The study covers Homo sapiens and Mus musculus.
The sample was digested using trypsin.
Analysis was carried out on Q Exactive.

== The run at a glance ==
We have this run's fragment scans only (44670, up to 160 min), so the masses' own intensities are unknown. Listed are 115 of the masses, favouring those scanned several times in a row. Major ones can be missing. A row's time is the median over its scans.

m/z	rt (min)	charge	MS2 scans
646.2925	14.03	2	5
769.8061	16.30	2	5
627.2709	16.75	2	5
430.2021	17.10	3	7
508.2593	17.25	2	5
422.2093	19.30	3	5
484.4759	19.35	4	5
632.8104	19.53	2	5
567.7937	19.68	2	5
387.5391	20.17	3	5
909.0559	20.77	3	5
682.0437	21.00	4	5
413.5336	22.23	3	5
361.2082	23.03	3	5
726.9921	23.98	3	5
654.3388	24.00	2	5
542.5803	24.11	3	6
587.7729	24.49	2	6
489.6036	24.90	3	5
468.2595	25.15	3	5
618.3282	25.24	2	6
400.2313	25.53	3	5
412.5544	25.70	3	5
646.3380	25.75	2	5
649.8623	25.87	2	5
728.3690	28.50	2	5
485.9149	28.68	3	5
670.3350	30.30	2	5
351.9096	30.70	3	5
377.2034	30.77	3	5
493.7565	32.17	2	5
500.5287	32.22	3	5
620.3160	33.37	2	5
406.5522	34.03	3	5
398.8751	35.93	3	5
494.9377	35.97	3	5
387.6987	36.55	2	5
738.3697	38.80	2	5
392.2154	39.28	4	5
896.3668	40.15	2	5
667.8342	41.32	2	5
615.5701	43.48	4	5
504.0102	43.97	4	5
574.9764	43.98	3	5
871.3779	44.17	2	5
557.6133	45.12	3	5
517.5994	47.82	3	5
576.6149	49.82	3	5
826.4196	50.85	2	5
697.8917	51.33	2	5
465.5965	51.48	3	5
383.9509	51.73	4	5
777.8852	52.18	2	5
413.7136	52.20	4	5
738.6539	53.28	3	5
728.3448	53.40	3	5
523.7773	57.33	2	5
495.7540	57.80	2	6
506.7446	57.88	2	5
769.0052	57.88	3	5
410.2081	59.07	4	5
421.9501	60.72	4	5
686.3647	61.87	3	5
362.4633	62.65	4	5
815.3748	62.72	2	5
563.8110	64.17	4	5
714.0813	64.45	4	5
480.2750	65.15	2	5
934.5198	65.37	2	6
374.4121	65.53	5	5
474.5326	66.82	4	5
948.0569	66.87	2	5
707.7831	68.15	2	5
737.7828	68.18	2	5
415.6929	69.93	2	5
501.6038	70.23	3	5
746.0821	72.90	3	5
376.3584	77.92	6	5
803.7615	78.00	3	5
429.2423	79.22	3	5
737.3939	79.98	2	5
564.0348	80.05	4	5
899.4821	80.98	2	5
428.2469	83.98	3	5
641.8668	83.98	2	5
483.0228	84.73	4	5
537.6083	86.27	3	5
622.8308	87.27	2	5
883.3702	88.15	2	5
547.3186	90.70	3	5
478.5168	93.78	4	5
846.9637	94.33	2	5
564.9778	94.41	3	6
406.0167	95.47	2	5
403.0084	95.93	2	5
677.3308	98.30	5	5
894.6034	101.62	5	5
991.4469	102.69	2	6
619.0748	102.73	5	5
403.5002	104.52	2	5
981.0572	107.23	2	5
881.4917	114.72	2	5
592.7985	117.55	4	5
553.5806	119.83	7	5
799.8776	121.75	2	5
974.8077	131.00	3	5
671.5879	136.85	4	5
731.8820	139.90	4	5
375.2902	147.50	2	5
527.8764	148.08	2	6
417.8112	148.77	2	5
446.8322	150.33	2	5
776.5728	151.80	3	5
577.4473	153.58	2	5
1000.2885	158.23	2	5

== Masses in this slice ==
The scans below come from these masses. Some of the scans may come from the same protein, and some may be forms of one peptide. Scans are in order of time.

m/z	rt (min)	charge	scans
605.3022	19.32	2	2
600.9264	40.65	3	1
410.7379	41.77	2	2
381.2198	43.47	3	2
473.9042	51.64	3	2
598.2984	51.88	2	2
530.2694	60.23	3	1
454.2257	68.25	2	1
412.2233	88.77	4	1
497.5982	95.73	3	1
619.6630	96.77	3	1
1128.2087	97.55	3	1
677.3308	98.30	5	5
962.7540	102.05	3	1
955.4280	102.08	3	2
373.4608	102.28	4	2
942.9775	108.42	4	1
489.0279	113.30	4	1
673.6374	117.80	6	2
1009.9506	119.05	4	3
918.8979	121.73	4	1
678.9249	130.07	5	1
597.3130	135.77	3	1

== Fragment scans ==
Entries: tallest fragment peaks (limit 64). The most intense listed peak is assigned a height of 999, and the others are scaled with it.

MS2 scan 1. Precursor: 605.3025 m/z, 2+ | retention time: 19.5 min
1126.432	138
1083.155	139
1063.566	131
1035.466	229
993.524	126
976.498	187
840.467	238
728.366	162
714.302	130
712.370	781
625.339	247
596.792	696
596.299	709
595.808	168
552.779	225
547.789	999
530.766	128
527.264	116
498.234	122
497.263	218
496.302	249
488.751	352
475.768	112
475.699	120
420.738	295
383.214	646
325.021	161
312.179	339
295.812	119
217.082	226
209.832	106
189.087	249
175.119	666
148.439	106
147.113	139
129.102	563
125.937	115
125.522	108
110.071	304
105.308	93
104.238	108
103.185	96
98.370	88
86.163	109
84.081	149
Matched peaks: 84.081 is Imm-K-NH3; 110.071 is Imm-H; 175.119 is y1; 189.087 is a2; 217.082 is b2; 312.179 is y2; 383.214 is y3; 420.738 is y7 2+; 488.751 is y8-NH3 2+; 496.302 is y4; 497.263 is y8 2+; 498.234 is b4; 547.789 is y9 2+; 596.299 is parent-H2O 2+; 596.792 is parent-NH3 2+; 625.339 is y5; 712.370 is y6; 714.302 is b6; 840.467 is y7; 976.498 is y8-NH3; 993.524 is y8; 1035.466 is b9
What it could be:
* DTH(+15.99)KSEIAHR (0.90)
Source protein: Albumin (ALB, P02769, Bos taurus), a common contaminant

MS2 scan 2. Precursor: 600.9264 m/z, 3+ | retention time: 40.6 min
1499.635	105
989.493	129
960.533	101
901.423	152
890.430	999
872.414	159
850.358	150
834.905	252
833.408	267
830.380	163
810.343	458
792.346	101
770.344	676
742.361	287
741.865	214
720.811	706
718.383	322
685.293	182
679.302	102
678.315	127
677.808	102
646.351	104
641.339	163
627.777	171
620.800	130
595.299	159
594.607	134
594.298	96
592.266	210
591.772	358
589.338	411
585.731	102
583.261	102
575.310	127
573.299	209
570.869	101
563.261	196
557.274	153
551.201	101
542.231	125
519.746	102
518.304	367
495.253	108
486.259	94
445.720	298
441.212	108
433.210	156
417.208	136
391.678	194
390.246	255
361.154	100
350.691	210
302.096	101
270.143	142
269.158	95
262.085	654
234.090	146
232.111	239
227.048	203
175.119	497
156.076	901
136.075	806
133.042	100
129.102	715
Matched peaks: 133.042 is Imm-C(cam); 156.076 is y1; 234.090 is a2; 262.085 is b2; 269.158 is y2; 361.154 is b3; 519.746 is y9 2+; 563.261 is y10 2+; 627.777 is y11 2+; 685.293 is y12 2+; 720.811 is y13 2+; 770.344 is y14 2+; 830.380 is y7; 850.358 is y15 2+; 901.423 is y8
What it could be:
* TC(+57.02)VADESHAGC(+57.02)EKSLH (0.99)
Source protein: Albumin (ALB, P02769, Bos taurus), a common contaminant

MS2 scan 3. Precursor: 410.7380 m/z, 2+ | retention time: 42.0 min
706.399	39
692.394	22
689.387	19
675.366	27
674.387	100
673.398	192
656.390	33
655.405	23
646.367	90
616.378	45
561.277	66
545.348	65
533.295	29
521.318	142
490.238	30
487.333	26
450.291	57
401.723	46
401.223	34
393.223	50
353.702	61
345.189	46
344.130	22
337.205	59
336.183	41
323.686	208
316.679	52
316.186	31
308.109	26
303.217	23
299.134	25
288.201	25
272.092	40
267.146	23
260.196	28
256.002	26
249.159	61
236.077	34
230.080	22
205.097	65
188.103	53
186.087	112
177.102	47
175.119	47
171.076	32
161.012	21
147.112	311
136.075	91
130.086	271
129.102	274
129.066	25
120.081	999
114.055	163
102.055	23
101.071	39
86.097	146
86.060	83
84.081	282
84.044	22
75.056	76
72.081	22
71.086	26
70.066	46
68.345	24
Matched peaks: 84.044 is Imm-E-H2O; 84.081 is Imm-K-NH3; 86.097 is Imm-L/I; 102.055 is Imm-E; 120.081 is Imm-F; 129.102 is y1-H2O; 130.086 is y1-NH3; 147.112 is y1; 177.102 is a2; 205.097 is b2; 260.196 is y2; 337.205 is y6 2+; 487.333 is y4; 490.238 is b4; 561.277 is b5; 616.378 is y5; 673.398 is y6
What it could be:
* FGERALK (0.99)
Source protein: Albumin (ALB, P02769, Bos taurus), a common contaminant

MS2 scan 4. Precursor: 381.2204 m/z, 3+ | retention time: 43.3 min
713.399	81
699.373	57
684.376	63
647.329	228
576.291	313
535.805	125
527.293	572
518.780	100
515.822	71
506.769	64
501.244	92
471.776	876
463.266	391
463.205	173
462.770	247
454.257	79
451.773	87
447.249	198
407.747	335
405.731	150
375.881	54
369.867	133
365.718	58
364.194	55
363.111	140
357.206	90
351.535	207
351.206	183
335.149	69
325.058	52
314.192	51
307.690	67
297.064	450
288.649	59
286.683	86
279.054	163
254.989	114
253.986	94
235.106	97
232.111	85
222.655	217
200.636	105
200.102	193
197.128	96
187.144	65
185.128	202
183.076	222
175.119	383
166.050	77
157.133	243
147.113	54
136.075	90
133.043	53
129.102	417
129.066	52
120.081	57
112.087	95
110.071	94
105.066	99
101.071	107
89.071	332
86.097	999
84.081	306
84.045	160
Matched peaks: 84.045 is Imm-E-H2O; 86.097 is Imm-L/I; 101.071 is Imm-Q; 112.087 is Imm-R-NH3; 175.119 is y1; 183.076 is b2-NH3; 200.102 is b2; 222.655 is y3 2+; 286.683 is y4 2+; 314.192 is y2-NH3; 351.206 is y5 2+; 407.747 is y6 2+; 462.770 is y7-H2O 2+; 463.266 is y7-NH3 2+; 471.776 is y7 2+; 527.293 is y8-NH3 2+; 535.805 is y8 2+; 684.376 is y5-NH3
What it could be:
* AQQLEQIRR (0.99)
Source protein: Inositol-3-phosphate synthase 1 (ISYNA1, Q9NPH2)

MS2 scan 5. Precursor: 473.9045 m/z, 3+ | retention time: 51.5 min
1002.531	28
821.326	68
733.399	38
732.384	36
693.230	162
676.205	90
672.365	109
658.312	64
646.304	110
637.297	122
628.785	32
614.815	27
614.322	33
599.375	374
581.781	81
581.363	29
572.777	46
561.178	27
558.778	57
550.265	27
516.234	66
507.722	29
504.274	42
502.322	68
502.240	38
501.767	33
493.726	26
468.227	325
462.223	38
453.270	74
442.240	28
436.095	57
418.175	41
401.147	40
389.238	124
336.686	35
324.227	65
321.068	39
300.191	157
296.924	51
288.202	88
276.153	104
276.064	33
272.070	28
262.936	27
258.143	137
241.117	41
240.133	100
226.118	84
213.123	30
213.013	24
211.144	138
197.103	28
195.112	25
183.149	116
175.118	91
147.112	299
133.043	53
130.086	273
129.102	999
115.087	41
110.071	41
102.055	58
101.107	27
Matched peaks: 101.107 is a1; 102.055 is Imm-E; 129.102 is y1-H2O; 130.086 is y1-NH3; 133.043 is Imm-C(cam); 147.112 is y1; 183.149 is int(PL-CO); 211.144 is int(PL); 240.133 is b2-H2O; 241.117 is b2-NH3; 258.143 is b2; 276.064 is int(C(+57.02)D); 276.153 is y2; 300.191 is y5 2+; 321.068 is int(C(+57.02)C(+57.02)); 324.227 is int(PLL); 389.238 is y3; 401.147 is b3-NH3; 418.175 is b3; 436.095 is int(C(+57.02)C(+57.02)D); 453.270 is int(PLLE); 468.227 is parent-NH3 3+; 501.767 is y8 2+; 502.322 is y4; 507.722 is b8-NH3 2+; 516.234 is b8 2+; 561.178 is b4-NH3; 572.777 is b9 2+; 581.363 is y5-H2O; 581.781 is y9 2+; 599.375 is y5; 628.785 is b10-NH3 2+; 637.297 is b10 2+; 646.304 is y10 2+; 676.205 is b5-NH3; 693.230 is b5; 821.326 is b6; 1002.531 is y8
What it could be:
* KEC(+57.02)C(+57.02)DKPLLEK (0.99)
Source protein: Albumin (ALB, P02769, Bos taurus), a common contaminant

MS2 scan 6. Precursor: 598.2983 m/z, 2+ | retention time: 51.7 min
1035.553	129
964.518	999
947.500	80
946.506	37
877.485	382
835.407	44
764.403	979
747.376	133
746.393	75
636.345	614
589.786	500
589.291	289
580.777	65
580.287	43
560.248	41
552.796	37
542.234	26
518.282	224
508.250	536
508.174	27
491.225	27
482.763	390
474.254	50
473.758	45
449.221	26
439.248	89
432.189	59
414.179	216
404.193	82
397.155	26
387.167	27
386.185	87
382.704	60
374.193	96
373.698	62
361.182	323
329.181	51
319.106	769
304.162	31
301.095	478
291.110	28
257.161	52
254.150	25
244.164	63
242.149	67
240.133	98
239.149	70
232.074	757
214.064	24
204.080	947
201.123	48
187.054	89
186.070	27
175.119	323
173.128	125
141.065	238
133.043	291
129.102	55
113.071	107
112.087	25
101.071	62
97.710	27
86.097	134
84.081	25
Matched peaks: 84.081 is Imm-K-NH3; 86.097 is Imm-L/I; 101.071 is Imm-Q; 112.087 is Imm-R-NH3; 133.043 is a1; 173.128 is int(SL-CO); 175.119 is y1; 201.123 is int(SL); 204.080 is a2; 214.064 is b2-H2O; 232.074 is b2; 242.149 is int(LQ); 257.161 is int(QK); 291.110 is a3; 301.095 is b3-H2O; 304.162 is y2; 319.106 is b3; 329.181 is int(SLQ); 361.182 is y3; 373.698 is y6-H2O 2+; 374.193 is y6-NH3 2+; 382.704 is y6 2+; 404.193 is a4; 414.179 is b4-H2O; 432.189 is b4; 439.248 is y7 2+; 473.758 is y8-H2O 2+; 474.254 is y8-NH3 2+; 482.763 is y8 2+; 491.225 is y4-NH3; 508.250 is y4; 518.282 is y9 2+; 542.234 is b5-H2O; 560.248 is b5; 589.291 is parent-H2O 2+; 589.786 is parent-NH3 2+; 636.345 is y5; 746.393 is y6-H2O; 747.376 is y6-NH3; 764.403 is y6; 835.407 is b7; 877.485 is y7; 946.506 is y8-H2O; 947.500 is y8-NH3; 964.518 is y8; 1035.553 is y9
What it could be:
* C(+57.02)ASLQKFGER (0.50)
* C(+57.02)ASIQKFGER (0.50)
Source protein: Albumin (ALB, P02769, Bos taurus), a common contaminant

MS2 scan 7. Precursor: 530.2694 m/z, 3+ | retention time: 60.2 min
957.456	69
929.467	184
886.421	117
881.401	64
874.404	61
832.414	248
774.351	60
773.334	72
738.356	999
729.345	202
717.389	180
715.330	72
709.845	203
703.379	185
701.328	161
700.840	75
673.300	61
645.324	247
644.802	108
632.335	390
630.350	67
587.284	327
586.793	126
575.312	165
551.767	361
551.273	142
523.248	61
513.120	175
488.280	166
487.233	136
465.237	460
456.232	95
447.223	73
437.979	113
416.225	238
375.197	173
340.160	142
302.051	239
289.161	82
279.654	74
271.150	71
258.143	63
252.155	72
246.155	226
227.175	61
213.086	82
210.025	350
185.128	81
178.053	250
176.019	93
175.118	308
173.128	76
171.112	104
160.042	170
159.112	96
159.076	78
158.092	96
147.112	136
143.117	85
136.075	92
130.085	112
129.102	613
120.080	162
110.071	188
Matched peaks: 143.117 is a2; 158.092 is y1-NH3; 171.112 is b2; 175.118 is y1; 246.155 is y2; 258.143 is int(GSL); 375.197 is y3; 488.280 is y4; 575.312 is y5; 632.335 is y6; 645.324 is y12 2+; 700.840 is y13-H2O 2+; 701.328 is y13-NH3 2+; 709.845 is y13 2+; 729.345 is y14-H2O 2+; 738.356 is y14 2+; 832.414 is y8; 886.421 is b8; 929.467 is a9; 957.456 is b9
What it could be:
* LGEERATEAGSLEAR (0.99)
Source protein: Rho guanine nucleotide exchange factor 2 (ARHGEF2, Q92974)

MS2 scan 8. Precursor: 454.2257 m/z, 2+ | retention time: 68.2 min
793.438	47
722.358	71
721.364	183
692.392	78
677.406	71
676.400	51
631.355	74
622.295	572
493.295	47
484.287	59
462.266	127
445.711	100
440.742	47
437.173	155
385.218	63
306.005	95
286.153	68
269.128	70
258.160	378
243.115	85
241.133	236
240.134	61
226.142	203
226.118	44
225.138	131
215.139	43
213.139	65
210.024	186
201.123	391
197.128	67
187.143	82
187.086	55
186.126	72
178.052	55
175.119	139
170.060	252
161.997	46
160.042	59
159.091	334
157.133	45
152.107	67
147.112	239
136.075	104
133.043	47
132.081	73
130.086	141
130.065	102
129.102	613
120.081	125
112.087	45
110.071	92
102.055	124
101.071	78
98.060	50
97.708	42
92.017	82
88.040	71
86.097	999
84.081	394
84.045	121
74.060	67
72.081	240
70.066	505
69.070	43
Matched peaks: 72.081 is Imm-V; 86.097 is Imm-L/I; 112.087 is Imm-R-NH3; 133.043 is Imm-C(cam); 159.091 is Imm-W; 175.119 is y1; 258.160 is a2; 286.153 is b2; 445.711 is parent-NH3 2+; 462.266 is y4; 622.295 is y5; 721.364 is y6
What it could be:
* WVC(+57.02)SSLR (0.99)
Source protein: Fatty acid synthase (FASN, P49327)

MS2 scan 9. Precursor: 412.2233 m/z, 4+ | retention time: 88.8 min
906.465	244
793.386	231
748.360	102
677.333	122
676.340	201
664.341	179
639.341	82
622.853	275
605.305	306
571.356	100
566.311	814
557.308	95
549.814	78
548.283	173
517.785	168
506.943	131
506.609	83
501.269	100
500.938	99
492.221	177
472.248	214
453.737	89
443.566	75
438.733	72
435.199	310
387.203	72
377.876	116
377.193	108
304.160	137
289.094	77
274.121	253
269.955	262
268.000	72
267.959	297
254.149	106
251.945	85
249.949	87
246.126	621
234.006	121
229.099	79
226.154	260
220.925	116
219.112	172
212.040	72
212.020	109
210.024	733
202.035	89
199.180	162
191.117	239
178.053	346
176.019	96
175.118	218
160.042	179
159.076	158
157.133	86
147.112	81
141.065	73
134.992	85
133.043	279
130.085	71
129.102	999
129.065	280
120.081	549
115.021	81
Matched peaks: 129.065 is b2; 129.102 is y1-H2O; 130.085 is y1-NH3; 133.043 is Imm-C(cam); 147.112 is y1; 289.094 is b3; 377.876 is y9 3+; 387.203 is int(C(+57.02)LL); 453.737 is y7 2+; 506.609 is y12 3+; 506.943 is y12 3+ iso1; 517.785 is y8 2+; 557.308 is y9-H2O 2+; 566.311 is y9 2+; 622.853 is y10 2+; 664.341 is y5; 793.386 is y6; 906.465 is y7
What it could be:
* GAC(+57.02)LLPKIETMREK (0.99)
Source protein: Albumin (ALB, P02769, Bos taurus), a common contaminant
Probable second peptide in the scan: RLSDKGLKAELMER (4+), giving 175.118 is y1; 304.160 is y2; 435.199 is y3; 472.248 is b4; 548.283 is y4; 748.360 is y6

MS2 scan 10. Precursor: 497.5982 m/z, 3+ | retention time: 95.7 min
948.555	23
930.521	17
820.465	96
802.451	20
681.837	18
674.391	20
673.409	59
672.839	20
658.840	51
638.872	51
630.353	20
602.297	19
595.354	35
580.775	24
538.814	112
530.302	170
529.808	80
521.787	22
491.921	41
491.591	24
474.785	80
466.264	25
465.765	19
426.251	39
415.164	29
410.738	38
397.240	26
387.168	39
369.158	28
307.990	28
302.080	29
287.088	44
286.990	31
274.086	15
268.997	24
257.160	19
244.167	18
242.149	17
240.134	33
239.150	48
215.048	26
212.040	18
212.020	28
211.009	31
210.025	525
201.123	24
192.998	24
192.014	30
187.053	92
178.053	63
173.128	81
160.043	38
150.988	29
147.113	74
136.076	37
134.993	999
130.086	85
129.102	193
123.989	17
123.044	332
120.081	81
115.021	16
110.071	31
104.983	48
Matched peaks: 120.081 is Imm-F; 129.102 is y1-H2O; 130.086 is y1-NH3; 147.113 is y1; 187.053 is a2; 215.048 is b2; 244.167 is y4 2+; 274.086 is a3; 302.080 is b3; 387.168 is a4; 397.240 is y10 3+; 410.738 is y7 2+; 415.164 is b4; 426.251 is y11 3+; 474.785 is y8 2+; 491.591 is parent-H2O 3+; 491.921 is parent-NH3 3+; 529.808 is y9-H2O 2+; 530.302 is y9-NH3 2+; 538.814 is y9 2+; 580.775 is b10 2+; 595.354 is y10 2+; 630.353 is y11-NH3 2+; 638.872 is y11 2+; 672.839 is b12 2+; 674.391 is y12 2+; 802.451 is y7-H2O; 820.465 is y7; 948.555 is y8
What it could be:
* C(+39.99)ASIQKFGERALK (0.90)
Source protein: Albumin (ALB, P02769, Bos taurus), a common contaminant

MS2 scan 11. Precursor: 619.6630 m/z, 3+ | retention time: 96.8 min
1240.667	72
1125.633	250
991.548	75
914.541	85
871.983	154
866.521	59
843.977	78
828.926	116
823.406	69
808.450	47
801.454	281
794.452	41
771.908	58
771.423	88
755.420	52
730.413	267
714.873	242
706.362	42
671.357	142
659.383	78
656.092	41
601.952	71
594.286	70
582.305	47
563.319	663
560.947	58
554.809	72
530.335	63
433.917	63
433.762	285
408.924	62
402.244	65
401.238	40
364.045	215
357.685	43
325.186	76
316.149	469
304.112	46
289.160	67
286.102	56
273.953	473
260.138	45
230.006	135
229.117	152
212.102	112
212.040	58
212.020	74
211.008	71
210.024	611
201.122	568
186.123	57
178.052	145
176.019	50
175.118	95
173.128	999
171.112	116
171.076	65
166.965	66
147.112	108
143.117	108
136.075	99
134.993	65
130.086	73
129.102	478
Matched peaks: none made
What it could be: unidentified

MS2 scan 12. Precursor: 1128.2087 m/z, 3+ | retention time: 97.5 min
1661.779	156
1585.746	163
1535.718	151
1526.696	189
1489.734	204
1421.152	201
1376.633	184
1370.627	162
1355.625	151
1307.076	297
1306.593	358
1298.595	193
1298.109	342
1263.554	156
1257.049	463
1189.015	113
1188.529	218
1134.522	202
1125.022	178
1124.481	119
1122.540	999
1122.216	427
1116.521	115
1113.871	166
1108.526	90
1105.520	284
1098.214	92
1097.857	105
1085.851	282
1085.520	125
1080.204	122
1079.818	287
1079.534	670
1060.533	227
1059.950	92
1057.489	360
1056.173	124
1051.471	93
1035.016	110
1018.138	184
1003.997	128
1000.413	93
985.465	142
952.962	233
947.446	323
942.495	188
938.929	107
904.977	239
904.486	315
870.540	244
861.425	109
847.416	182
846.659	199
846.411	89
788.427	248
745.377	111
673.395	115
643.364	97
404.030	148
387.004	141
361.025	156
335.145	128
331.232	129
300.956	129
Matched peaks: 331.232 is y3; 643.364 is b6; 673.395 is y6; 745.377 is y13 2+; 788.427 is y7; 861.425 is b14 2+; 870.540 is b8; 938.929 is b16-NH3 2+; 947.446 is b16 2+; 1003.997 is b17 2+; 1057.489 is y27 3+; 1059.950 is y18 2+; 1060.533 is b18 2+; 1116.521 is y10-H2O; 1122.216 is parent-H2O 3+; 1122.540 is parent-NH3 3+; 1124.481 is y19 2+; 1134.522 is y10; 1188.529 is y20 2+; 1257.049 is y21 2+; 1263.554 is y11; 1298.109 is b22 2+; 1306.593 is y22 2+; 1355.625 is b23 2+; 1370.627 is y23 2+; 1376.633 is y12; 1421.152 is y24 2+; 1489.734 is y13; 1526.696 is b26 2+; 1585.746 is y27 2+; 1661.779 is y15
What it could be:
* LVTDLTKVHKEC(+57.02)C(+57.02)HGDLLEC(+57.02)ADDRADLAK (0.99)
Source protein: Albumin (ALB, P02769, Bos taurus), a common contaminant

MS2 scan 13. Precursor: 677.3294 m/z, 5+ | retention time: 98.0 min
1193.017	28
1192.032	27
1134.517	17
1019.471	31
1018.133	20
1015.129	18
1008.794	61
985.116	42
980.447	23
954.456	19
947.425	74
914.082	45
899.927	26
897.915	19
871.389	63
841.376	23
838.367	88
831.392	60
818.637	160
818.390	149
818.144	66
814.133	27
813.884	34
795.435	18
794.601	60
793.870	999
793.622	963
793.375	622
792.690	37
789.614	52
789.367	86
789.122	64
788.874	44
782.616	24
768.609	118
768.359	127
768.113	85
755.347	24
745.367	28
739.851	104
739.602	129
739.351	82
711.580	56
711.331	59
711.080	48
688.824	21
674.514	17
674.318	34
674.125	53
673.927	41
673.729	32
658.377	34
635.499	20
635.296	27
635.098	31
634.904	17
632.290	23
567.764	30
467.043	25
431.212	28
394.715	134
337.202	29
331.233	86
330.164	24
Same neutral mass as scan 12, at another charge and at about the same time. Recurring here: that scan's y3, y10 and y13 2+.
Matched peaks: 330.164 is int(TDL); 331.233 is y3; 337.202 is y6 2+; 394.715 is y7 2+; 431.212 is int(TDLT); 567.764 is y10 2+; 632.290 is y11 2+; 673.729 is parent-H2O 5+; 673.927 is parent-NH3 5+; 674.125 is parent-NH3 5+ iso1; 688.824 is y12 2+; 745.367 is y13 2+; 793.870 is y14-H2O 2+; 831.392 is y15 2+; 838.367 is y21 3+; 871.389 is y22 3+; 899.927 is y16 2+; 914.082 is y23 3+; 1018.133 is b26 3+; 1134.517 is y10
What it could be:
* LVTDLTKVHKEC(+57.02)C(+57.02)HGDLLEC(+57.02)ADDRADLAK (0.90)
Source protein: Albumin (ALB, P02769, Bos taurus), a common contaminant

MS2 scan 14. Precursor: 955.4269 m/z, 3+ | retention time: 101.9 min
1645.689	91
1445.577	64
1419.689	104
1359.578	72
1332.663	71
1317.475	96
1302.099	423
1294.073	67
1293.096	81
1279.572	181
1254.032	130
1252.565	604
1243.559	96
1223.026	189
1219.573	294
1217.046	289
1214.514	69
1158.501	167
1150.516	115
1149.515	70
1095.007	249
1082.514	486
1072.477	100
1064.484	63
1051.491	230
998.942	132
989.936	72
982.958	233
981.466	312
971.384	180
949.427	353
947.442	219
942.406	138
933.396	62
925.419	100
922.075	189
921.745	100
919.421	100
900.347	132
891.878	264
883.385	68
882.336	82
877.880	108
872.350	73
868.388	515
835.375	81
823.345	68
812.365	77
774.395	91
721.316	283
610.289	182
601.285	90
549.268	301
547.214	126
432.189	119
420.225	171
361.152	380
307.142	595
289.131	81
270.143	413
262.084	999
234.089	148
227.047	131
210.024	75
Relative to scan 2, the neutral mass is about 1063.50 Da heavier. The peaks in common include scan 2's b2 and b3. Moved by the same mass, divided by the ion's charge: that scan's y1 to 1219.573 (y10 here), y2 to 1332.663 (y11 here), y9 2+ to 1051.491 (y18 2+ here), y10 2+ to 1095.007 (y19 2+ here), y12 2+ to 1217.046 (y21 2+ here).
Matched peaks: 234.089 is a2; 262.084 is b2; 289.131 is y2-H2O; 307.142 is y2; 361.152 is b3; 420.225 is y3; 432.189 is b4; 547.214 is b5; 549.268 is y4; 601.285 is y10-H2O 2+; 610.289 is y10 2+; 721.316 is y6; 774.395 is y13 2+; 823.345 is b15 2+; 835.375 is y22 3+; 868.388 is y7; 872.350 is a8; 882.336 is b8-H2O; 891.878 is b16 2+; 900.347 is b8; 921.745 is y24 3+; 922.075 is y24 3+ iso1; 933.396 is b17-H2O 2+; 942.406 is b17 2+; 947.442 is y16 2+; 949.427 is parent-H2O 3+; 971.384 is b9; 981.466 is y8; 982.958 is y17 2+; 989.936 is b18-H2O 2+; 998.942 is b18 2+; 1051.491 is y18 2+; 1072.477 is b19 2+; 1082.514 is y9; 1095.007 is y19 2+; 1150.516 is y20-H2O 2+; 1158.501 is b21 2+; 1214.514 is b22-NH3 2+; 1217.046 is y21 2+; 1219.573 is y10; 1223.026 is b22 2+; 1243.559 is y22-H2O 2+; 1252.565 is y22 2+; 1279.572 is b23 2+; 1293.096 is y23-H2O 2+; 1302.099 is y23 2+; 1317.475 is b12; 1332.663 is y11; 1359.578 is b24 2+; 1419.689 is y12; 1445.577 is b13; 1645.689 is b15
What it could be:
* TC(+57.02)VADESHAGC(+57.02)EKSLHTLFGDELC(+57.02)K (0.99)
Source protein: Albumin (ALB, P02769, Bos taurus), a common contaminant

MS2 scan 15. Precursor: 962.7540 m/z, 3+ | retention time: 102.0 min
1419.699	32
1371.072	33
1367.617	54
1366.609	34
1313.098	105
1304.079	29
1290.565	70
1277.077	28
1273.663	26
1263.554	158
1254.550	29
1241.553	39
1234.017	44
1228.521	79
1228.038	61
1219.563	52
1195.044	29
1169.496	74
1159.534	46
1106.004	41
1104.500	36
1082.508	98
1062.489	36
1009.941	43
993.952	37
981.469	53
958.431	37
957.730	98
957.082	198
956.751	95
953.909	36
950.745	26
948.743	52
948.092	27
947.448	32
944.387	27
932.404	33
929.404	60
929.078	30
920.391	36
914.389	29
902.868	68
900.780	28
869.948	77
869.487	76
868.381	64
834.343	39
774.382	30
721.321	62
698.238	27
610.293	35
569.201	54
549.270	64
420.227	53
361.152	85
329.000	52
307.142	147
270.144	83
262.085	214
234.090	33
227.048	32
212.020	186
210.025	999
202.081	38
Against scan 14, the neutral mass is about 21.98 Da heavier. The peaks in common include scan 14's y4, y6, y7, y8, y9, y10, y10 2+ and y12. Shifted by that mass, divided by the ion's charge: that scan's b15 2+ to 834.343, b16 2+ to 902.868, b18 2+ to 1009.941, b21 2+ to 1169.496, b22 2+ to 1234.017.
Matched peaks: 234.090 is a2; 262.085 is b2; 307.142 is y2; 361.152 is b3; 420.227 is y3; 549.270 is y4; 610.293 is y10 2+; 721.321 is y6; 834.343 is b15 2+; 868.381 is y7; 902.868 is b16 2+; 929.078 is y24 3+; 944.387 is b17-H2O 2+; 956.751 is parent-H2O 3+; 957.082 is parent-NH3 3+; 958.431 is y16 2+; 981.469 is y8; 993.952 is y17 2+; 1009.941 is b18 2+; 1062.489 is y18 2+; 1082.508 is y9; 1106.004 is y19 2+; 1169.496 is b21 2+; 1219.563 is y10; 1228.038 is y21 2+; 1234.017 is b22 2+; 1254.550 is y22-H2O 2+; 1263.554 is y22 2+; 1290.565 is b23 2+; 1304.079 is y23-H2O 2+; 1313.098 is y23 2+; 1419.699 is y12
What it could be:
* TC(+57.02)VADESHAGC(+57.02)EKSLHTLFGDELC(+57.02)K, carrying a sodium ion in place of a proton (+21.982 Da) at an undetermined site (0.90)
Source protein: Albumin (ALB, P02769, Bos taurus), a common contaminant

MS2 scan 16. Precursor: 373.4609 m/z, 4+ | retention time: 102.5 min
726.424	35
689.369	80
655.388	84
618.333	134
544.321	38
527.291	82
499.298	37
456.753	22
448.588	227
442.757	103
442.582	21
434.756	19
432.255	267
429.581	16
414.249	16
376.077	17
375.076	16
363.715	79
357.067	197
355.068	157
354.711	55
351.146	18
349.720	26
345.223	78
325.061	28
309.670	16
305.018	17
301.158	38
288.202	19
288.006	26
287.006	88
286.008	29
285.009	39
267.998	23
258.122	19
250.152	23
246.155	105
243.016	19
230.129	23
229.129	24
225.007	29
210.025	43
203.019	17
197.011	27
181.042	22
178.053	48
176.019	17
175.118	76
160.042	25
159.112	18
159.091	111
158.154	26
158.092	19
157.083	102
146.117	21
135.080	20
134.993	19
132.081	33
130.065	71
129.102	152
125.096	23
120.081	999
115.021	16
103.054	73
Matched peaks: 120.081 is Imm-F; 158.092 is y1-NH3; 159.091 is Imm-W; 175.118 is y1; 229.129 is y2-NH3; 230.129 is int(AW-CO); 246.155 is y2; 258.122 is int(AW); 301.158 is y5-NH3 2+; 309.670 is y5 2+; 345.223 is y3; 414.249 is y4-H2O; 429.581 is y11 3+; 432.255 is y4; 448.588 is y12 3+; 499.298 is int(LKAW); 618.333 is y5; 689.369 is y6
What it could be:
* FGERALKAWSVAR (0.99)
Source protein: Albumin (ALB, P02769, Bos taurus), a common contaminant

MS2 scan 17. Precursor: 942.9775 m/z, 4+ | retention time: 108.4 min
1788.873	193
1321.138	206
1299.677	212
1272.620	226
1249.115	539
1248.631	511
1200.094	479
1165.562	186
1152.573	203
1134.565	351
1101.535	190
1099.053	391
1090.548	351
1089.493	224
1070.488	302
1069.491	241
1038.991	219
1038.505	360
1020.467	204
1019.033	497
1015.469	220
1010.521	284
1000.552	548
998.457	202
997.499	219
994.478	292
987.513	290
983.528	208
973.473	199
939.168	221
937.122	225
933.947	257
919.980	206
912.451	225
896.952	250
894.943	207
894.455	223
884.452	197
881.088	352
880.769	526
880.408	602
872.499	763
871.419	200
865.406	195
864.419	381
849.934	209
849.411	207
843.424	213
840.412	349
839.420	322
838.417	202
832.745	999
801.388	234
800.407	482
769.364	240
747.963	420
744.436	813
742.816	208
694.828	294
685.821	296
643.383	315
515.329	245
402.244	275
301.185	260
Matched peaks: 402.244 is y3; 515.329 is y4; 643.383 is y5; 685.821 is b13-H2O 2+; 694.828 is b13 2+; 744.436 is y6; 872.499 is y7; 881.088 is b25 3+; 919.980 is y16 2+; 983.528 is y8-NH3; 1000.552 is y8; 1010.521 is y18-NH3 2+; 1019.033 is y18 2+; 1090.548 is y19-NH3 2+; 1099.053 is y19 2+; 1101.535 is b10; 1134.565 is y20 2+; 1321.138 is b25 2+; 1788.873 is b33-H2O 2+
What it could be:
* LQELSSKADEASELAC(+57.02)PTPKEDGLAQQQTQLNLR (0.90)
Source protein: Fatty acid synthase (FASN, P49327)

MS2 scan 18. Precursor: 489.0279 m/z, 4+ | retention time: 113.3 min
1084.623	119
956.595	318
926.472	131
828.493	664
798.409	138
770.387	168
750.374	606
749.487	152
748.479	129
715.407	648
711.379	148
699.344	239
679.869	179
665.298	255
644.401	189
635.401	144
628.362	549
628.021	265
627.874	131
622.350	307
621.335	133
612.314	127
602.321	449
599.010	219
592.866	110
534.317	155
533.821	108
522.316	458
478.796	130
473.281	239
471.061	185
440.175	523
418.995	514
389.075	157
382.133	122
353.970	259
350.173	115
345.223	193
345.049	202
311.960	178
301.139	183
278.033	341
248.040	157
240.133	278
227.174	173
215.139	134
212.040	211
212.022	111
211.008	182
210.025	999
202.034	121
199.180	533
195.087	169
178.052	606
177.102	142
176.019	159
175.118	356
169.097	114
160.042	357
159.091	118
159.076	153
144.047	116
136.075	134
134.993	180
Matched peaks: 159.076 is b2; 175.118 is y1; 345.223 is y3; 350.173 is b7 2+; 473.281 is y4; 478.796 is y8 2+; 533.821 is y9-H2O 2+; 534.317 is y9-NH3 2+; 599.010 is y16 3+; 602.321 is y5; 627.874 is y11 2+; 628.021 is y17 3+; 699.344 is b7; 715.407 is y6; 828.493 is y7; 956.595 is y8
What it could be:
* ASGRTPEAVQKLLEQGLR (0.99)
Source protein: Fatty acid synthase (FASN, P49327)

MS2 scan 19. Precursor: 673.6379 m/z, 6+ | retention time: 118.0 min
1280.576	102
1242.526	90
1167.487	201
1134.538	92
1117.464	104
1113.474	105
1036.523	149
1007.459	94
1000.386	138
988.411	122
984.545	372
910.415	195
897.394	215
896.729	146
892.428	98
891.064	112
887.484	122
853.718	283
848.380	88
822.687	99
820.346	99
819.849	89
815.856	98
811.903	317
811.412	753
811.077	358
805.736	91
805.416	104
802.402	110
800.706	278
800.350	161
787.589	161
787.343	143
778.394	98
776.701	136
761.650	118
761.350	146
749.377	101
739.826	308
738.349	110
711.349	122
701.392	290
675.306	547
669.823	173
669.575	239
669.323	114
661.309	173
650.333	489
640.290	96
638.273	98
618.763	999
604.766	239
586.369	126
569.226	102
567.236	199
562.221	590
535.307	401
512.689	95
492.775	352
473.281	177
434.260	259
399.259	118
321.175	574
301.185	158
Matched peaks: 321.175 is y3; 434.260 is y4; 535.307 is y5; 562.221 is b9 2+; 618.763 is b10 2+; 650.333 is y6; 675.306 is b11 2+; 738.349 is y19 3+; 739.826 is b12 2+; 776.701 is y20 3+; 778.394 is y7; 819.849 is b13 2+; 820.346 is b13 2+ iso1; 822.687 is b21 3+; 853.718 is y22 3+; 892.428 is y8; 896.729 is y23 3+; 1007.459 is y9; 1167.487 is y10; 1280.576 is y11
What it could be:
* VHKEC(+57.02)C(+57.02)HGDLLEC(+57.02)ADDRADLAKYIC(+57.02)DNQDTISSK (0.99)
Source protein: Albumin (ALB, P02769, Bos taurus), a common contaminant

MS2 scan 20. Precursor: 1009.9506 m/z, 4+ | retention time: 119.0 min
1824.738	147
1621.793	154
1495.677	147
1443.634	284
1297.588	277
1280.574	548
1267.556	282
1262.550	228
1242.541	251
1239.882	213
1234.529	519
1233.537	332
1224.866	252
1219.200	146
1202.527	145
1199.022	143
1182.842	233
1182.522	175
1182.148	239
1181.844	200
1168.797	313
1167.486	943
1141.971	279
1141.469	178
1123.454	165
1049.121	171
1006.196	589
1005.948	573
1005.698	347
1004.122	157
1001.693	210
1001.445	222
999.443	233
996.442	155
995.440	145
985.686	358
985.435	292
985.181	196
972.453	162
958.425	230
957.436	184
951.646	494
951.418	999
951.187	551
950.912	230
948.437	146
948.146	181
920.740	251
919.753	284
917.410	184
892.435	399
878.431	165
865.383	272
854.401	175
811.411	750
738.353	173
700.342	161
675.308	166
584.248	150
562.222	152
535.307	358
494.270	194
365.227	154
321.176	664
Same neutral mass as scan 19, at another charge. Recurring here: scan 19's b9 2+, b11 2+, y3, y5, y8, y10, y11 and y19 3+.
Matched peaks: 321.176 is y3; 365.227 is b3; 494.270 is b4; 535.307 is y5; 562.222 is b9 2+; 584.248 is y10 2+; 675.308 is b11 2+; 738.353 is y19 3+; 865.383 is b22 3+; 878.431 is y15 2+; 892.435 is y8; 950.912 is y32 4+; 957.436 is b24 3+; 985.181 is y33 4+; 985.435 is y33 4+ iso1; 985.686 is y33 4+ iso2; 1005.698 is parent-NH3 4+; 1005.948 is parent-NH3 4+ iso1; 1006.196 is parent-NH3 4+ iso2; 1049.121 is b26 3+; 1141.469 is b19 2+; 1141.971 is b19 2+ iso1; 1167.486 is y10; 1181.844 is y30 3+; 1224.866 is y31 3+; 1233.537 is b21 2+; 1267.556 is y32 3+; 1280.574 is y11; 1297.588 is b22 2+; 1443.634 is y12; 1824.738 is b15
What it could be:
* VHKEC(+57.02)C(+57.02)HGDLLEC(+57.02)ADDRADLAKYIC(+57.02)DNQDTISSK (0.90)
Source protein: Albumin (ALB, P02769, Bos taurus), a common contaminant

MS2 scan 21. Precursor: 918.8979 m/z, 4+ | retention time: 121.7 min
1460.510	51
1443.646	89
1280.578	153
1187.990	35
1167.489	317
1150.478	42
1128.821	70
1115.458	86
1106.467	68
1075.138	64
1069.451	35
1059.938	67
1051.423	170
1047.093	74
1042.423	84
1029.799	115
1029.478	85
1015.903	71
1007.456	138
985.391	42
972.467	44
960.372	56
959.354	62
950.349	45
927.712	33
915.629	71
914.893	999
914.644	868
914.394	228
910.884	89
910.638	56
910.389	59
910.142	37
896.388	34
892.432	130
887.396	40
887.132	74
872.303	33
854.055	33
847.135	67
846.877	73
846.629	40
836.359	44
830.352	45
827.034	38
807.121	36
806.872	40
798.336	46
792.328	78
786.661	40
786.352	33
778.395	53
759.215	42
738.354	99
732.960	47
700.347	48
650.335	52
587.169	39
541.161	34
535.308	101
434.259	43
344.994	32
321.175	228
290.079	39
Compared with scan 20, the neutral mass is about 364.21 Da lighter. Recurring here: that scan's y3, y5, y8, y10, y11, y12 and y19 3+. Moved by the same mass, divided by the ion's charge: that scan's b15 to 1460.510 (b12 here), b19 2+ to 959.354 (b16 2+ here), b21 2+ to 1051.423 (b18 2+ here), b22 2+ to 1115.458 (b19 2+ here), b26 3+ to 927.712 (b23 3+ here).
Matched peaks: 290.079 is b2; 321.175 is y3; 434.259 is y4; 535.308 is y5; 587.169 is b4; 650.335 is y6; 738.354 is y19 3+; 759.215 is b6; 778.395 is y7; 798.336 is b20 3+; 846.629 is y29 4+; 846.877 is y29 4+ iso1; 847.135 is y29 4+ iso2; 872.303 is b7; 892.432 is y8; 914.394 is parent-H2O 4+; 914.644 is parent-NH3 4+; 914.893 is parent-NH3 4+ iso1; 927.712 is b23 3+; 950.349 is b16-H2O 2+; 959.354 is b16 2+; 985.391 is b8; 1007.456 is y9; 1015.903 is b17 2+; 1029.478 is y27 3+; 1042.423 is b18-H2O 2+; 1051.423 is b18 2+; 1075.138 is y28 3+; 1106.467 is b19-H2O 2+; 1115.458 is b19 2+; 1150.478 is y10-NH3; 1167.489 is y10; 1187.990 is b20-H2O 2+; 1280.578 is y11; 1443.646 is y12; 1460.510 is b12
What it could be:
* EC(+57.02)C(+57.02)HGDLLEC(+57.02)ADDRADLAKYIC(+57.02)DNQDTISSK (0.99)
Source protein: Albumin (ALB, P02769, Bos taurus), a common contaminant

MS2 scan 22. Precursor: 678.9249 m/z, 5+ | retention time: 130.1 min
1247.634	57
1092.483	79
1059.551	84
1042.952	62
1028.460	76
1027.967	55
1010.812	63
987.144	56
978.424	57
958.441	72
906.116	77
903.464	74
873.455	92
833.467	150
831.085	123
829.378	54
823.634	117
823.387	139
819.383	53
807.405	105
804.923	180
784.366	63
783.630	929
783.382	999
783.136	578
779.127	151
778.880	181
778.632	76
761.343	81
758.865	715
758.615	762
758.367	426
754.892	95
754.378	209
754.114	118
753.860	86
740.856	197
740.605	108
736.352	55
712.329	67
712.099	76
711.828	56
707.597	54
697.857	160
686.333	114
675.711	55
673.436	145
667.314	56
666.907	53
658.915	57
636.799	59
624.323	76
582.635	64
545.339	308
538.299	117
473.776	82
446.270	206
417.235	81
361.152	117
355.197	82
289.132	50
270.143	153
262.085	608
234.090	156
Relative to scan 14, this peptide measures about 526.33 Da heavier. Recurring here: scan 14's b2 and b3. Moved by the same mass, divided by the ion's charge: that scan's y2 to 833.467 (y7 here), y6 to 1247.634 (y11 here), y10 2+ to 873.455 (y15 2+ here), y22 3+ to 1010.812 (y27 3+ here).
Matched peaks: 234.090 is a2; 262.085 is b2; 361.152 is b3; 417.235 is y7 2+; 446.270 is y4; 473.776 is y8 2+; 538.299 is y9 2+; 545.339 is y5; 582.635 is y15 3+; 624.323 is y11 2+; 673.436 is y6; 697.857 is y12 2+; 804.923 is y14 2+; 807.405 is y21 3+; 831.085 is y22 3+; 833.467 is y7; 873.455 is y15 2+; 987.144 is y26 3+; 1010.812 is y27 3+; 1092.483 is b20-NH3 2+; 1247.634 is y11
What it could be:
* TC(+57.02)VADESHAGC(+57.02)EKSLHTLFGDELC(+57.02)KVASLR (0.99)
Source protein: Albumin (ALB, P02769, Bos taurus), a common contaminant

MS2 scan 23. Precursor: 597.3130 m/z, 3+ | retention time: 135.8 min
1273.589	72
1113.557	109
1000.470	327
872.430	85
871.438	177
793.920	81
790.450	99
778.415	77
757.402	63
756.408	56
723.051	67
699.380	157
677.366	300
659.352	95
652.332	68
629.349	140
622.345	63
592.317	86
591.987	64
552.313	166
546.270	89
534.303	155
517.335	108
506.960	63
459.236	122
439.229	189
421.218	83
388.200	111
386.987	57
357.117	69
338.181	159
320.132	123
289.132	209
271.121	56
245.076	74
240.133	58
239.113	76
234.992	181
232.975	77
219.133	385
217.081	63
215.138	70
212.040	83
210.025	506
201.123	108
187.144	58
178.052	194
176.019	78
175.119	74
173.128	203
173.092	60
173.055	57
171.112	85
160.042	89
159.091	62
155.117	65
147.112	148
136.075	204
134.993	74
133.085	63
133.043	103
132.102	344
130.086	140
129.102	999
Matched peaks: 132.102 is y1; 133.043 is Imm-C(cam); 173.128 is a2; 201.123 is b2; 219.133 is y2; 338.181 is b3; 388.200 is int(C(+57.02)KV); 421.218 is b4-H2O; 439.229 is b4; 459.236 is int(C(+57.02)KVA); 517.335 is y5; 534.303 is b5-H2O; 546.270 is y10 2+; 552.313 is b5; 659.352 is y6-H2O; 677.366 is y6; 699.380 is b6; 756.408 is b7; 790.450 is y7; 871.438 is b8; 1000.470 is b9; 1113.557 is b10; 1273.589 is b11
What it could be:
* SLHTLFGDELC(+57.02)KVASL (0.99)
Source protein: Albumin (ALB, P02769, Bos taurus), a common contaminant

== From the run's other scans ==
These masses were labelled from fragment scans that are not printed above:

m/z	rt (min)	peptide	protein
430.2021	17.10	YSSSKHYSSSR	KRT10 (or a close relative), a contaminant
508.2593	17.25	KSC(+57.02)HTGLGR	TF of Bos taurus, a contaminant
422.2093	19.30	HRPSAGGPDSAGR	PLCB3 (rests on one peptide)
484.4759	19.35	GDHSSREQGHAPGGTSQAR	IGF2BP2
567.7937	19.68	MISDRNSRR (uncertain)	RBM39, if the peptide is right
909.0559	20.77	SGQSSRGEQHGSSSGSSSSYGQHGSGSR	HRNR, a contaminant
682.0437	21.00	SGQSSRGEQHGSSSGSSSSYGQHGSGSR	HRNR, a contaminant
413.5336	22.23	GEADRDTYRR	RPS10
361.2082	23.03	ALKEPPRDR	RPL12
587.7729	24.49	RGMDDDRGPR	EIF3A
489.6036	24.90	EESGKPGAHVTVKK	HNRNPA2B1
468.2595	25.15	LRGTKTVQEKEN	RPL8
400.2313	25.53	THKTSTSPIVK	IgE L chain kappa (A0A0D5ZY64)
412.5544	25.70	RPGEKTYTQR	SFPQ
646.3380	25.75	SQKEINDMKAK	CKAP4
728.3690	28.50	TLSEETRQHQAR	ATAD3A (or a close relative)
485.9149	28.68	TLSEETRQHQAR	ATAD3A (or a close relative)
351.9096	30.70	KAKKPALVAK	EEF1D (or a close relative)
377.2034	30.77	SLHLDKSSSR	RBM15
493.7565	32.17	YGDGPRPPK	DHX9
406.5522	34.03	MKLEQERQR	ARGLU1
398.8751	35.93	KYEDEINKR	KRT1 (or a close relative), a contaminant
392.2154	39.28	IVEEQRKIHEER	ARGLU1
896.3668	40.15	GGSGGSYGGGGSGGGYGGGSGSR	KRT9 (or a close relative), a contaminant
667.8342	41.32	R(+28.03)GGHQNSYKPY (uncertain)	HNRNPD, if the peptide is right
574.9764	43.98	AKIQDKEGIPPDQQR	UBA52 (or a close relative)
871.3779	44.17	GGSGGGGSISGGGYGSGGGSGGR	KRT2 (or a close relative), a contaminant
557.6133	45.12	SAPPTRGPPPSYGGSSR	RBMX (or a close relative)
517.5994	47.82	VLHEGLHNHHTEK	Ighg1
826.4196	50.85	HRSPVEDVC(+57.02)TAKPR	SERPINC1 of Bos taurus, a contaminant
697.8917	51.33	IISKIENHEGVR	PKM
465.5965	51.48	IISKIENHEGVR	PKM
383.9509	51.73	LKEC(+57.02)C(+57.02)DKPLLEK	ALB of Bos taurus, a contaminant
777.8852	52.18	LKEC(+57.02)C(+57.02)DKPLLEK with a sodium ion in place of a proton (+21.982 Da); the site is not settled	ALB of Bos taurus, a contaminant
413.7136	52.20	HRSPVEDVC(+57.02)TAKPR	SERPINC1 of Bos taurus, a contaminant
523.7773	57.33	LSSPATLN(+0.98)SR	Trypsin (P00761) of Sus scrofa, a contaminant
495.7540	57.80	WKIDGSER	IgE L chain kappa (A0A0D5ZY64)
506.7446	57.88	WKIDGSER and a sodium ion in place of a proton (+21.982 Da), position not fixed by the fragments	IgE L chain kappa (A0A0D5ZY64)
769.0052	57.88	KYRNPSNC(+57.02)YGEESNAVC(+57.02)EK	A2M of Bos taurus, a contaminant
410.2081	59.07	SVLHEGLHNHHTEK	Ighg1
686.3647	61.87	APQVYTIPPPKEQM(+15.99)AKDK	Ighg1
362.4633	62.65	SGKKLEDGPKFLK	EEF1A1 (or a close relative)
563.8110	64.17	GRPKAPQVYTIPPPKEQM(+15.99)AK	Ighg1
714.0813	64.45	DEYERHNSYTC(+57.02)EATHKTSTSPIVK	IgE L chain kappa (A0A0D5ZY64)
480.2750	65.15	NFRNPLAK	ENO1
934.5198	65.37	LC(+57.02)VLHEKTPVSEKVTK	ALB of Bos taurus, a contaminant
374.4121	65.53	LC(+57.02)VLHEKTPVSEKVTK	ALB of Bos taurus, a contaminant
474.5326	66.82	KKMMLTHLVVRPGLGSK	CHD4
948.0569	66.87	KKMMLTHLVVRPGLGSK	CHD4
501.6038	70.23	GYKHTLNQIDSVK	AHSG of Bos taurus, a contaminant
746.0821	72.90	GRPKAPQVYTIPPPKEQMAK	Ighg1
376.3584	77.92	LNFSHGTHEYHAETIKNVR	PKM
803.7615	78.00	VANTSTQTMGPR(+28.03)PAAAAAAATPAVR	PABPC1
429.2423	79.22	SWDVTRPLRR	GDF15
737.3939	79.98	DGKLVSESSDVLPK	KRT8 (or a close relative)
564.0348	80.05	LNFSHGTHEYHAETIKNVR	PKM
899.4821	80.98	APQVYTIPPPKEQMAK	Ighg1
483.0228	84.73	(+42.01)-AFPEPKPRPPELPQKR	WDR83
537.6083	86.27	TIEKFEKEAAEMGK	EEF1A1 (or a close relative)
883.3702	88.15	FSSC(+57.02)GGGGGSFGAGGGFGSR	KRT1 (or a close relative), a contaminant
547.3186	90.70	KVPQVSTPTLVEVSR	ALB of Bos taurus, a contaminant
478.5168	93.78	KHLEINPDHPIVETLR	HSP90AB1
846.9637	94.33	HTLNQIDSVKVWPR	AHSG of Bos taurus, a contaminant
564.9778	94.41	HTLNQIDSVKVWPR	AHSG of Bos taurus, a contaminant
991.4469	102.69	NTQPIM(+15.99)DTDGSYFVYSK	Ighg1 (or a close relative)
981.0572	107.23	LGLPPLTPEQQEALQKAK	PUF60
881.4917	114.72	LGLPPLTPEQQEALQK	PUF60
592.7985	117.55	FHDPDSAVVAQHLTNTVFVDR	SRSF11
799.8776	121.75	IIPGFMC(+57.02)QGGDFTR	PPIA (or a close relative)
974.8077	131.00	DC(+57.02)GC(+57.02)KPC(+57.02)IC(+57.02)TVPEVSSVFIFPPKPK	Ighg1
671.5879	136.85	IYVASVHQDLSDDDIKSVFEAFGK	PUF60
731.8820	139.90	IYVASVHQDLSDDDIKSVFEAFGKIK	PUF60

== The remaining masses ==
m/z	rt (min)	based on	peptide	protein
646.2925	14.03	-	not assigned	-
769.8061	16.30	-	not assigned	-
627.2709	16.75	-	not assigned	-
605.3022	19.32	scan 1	DTH(+15.99)KSEIAHR	ALB of Bos taurus, a contaminant
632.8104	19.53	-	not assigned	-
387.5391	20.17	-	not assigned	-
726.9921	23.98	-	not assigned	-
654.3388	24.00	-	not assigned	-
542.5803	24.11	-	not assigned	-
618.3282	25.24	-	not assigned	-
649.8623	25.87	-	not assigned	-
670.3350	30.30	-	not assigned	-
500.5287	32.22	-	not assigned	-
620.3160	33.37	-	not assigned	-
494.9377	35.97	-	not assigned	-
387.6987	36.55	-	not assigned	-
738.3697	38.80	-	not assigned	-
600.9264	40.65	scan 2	TC(+57.02)VADESHAGC(+57.02)EKSLH	ALB of Bos taurus, a contaminant
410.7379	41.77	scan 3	FGERALK	ALB of Bos taurus, a contaminant
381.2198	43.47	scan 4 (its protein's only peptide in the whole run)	AQQLEQIRR	ISYNA1 (rests on one peptide)
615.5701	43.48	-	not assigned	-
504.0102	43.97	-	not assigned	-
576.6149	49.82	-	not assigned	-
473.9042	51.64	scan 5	KEC(+57.02)C(+57.02)DKPLLEK	ALB of Bos taurus, a contaminant
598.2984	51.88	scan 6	C(+57.02)ASLQKFGER (I or L uncertain)	ALB of Bos taurus, a contaminant
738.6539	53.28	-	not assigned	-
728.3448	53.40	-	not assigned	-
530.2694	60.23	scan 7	LGEERATEAGSLEAR	ARHGEF2
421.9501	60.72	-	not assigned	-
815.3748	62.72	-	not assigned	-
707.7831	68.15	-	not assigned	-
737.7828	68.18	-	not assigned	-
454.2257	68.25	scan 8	WVC(+57.02)SSLR	FASN
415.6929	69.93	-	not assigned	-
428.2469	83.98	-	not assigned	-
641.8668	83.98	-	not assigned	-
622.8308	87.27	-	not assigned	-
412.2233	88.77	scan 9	GAC(+57.02)LLPKIETMREK	ALB of Bos taurus, a contaminant
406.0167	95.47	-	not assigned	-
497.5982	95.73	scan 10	C(+39.99)ASIQKFGERALK	ALB of Bos taurus, a contaminant
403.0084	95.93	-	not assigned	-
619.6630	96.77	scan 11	not assigned	-
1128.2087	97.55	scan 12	LVTDLTKVHKEC(+57.02)C(+57.02)HGDLLEC(+57.02)ADDRADLAK	ALB of Bos taurus, a contaminant
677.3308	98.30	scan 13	LVTDLTKVHKEC(+57.02)C(+57.02)HGDLLEC(+57.02)ADDRADLAK	ALB of Bos taurus, a contaminant
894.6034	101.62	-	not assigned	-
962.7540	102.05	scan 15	TC(+57.02)VADESHAGC(+57.02)EKSLHTLFGDELC(+57.02)K with a sodium ion in place of a proton (+21.982 Da); the site is not settled	ALB of Bos taurus, a contaminant
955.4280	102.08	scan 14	TC(+57.02)VADESHAGC(+57.02)EKSLHTLFGDELC(+57.02)K	ALB of Bos taurus, a contaminant
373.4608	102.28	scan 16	FGERALKAWSVAR	ALB of Bos taurus, a contaminant
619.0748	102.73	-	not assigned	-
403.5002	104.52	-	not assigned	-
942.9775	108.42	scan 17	LQELSSKADEASELAC(+57.02)PTPKEDGLAQQQTQLNLR	FASN
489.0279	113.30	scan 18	ASGRTPEAVQKLLEQGLR	FASN
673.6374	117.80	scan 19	VHKEC(+57.02)C(+57.02)HGDLLEC(+57.02)ADDRADLAKYIC(+57.02)DNQDTISSK	ALB of Bos taurus, a contaminant
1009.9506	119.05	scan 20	VHKEC(+57.02)C(+57.02)HGDLLEC(+57.02)ADDRADLAKYIC(+57.02)DNQDTISSK	ALB of Bos taurus, a contaminant
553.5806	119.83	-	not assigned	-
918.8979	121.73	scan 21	EC(+57.02)C(+57.02)HGDLLEC(+57.02)ADDRADLAKYIC(+57.02)DNQDTISSK	ALB of Bos taurus, a contaminant
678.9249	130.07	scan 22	TC(+57.02)VADESHAGC(+57.02)EKSLHTLFGDELC(+57.02)KVASLR	ALB of Bos taurus, a contaminant
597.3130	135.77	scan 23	SLHTLFGDELC(+57.02)KVASL	ALB of Bos taurus, a contaminant
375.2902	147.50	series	probably a PEG-type polymer or detergent, one of a series with steps of C2H4O	-
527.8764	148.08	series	probably a PEG-type polymer or detergent, one of a series with steps of C2H4O	-
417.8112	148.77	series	probably a PEG-type polymer or detergent, one of a series with steps of C2H4O	-
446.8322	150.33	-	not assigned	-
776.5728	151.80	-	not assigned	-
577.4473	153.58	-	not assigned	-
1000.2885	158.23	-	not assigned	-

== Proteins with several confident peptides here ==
- Scans 1, 2, 3, 5, 6, 9, 10, 12, 13, 14, 15, 16, 19, 20, 21, 22 and 23: 14 peptides of Albumin (ALB, P02769, Bos taurus), a common contaminant. These scans cover residues 25-34, 76-105, 198-211, 223-241, 257-297 and 299-309 of its 607 residues.
- Scans 8, 17 and 18: 3 peptides of Fatty acid synthase (FASN, P49327). These scans cover residues 426-443, 1546-1552 and 2187-2220 of its 2511 residues.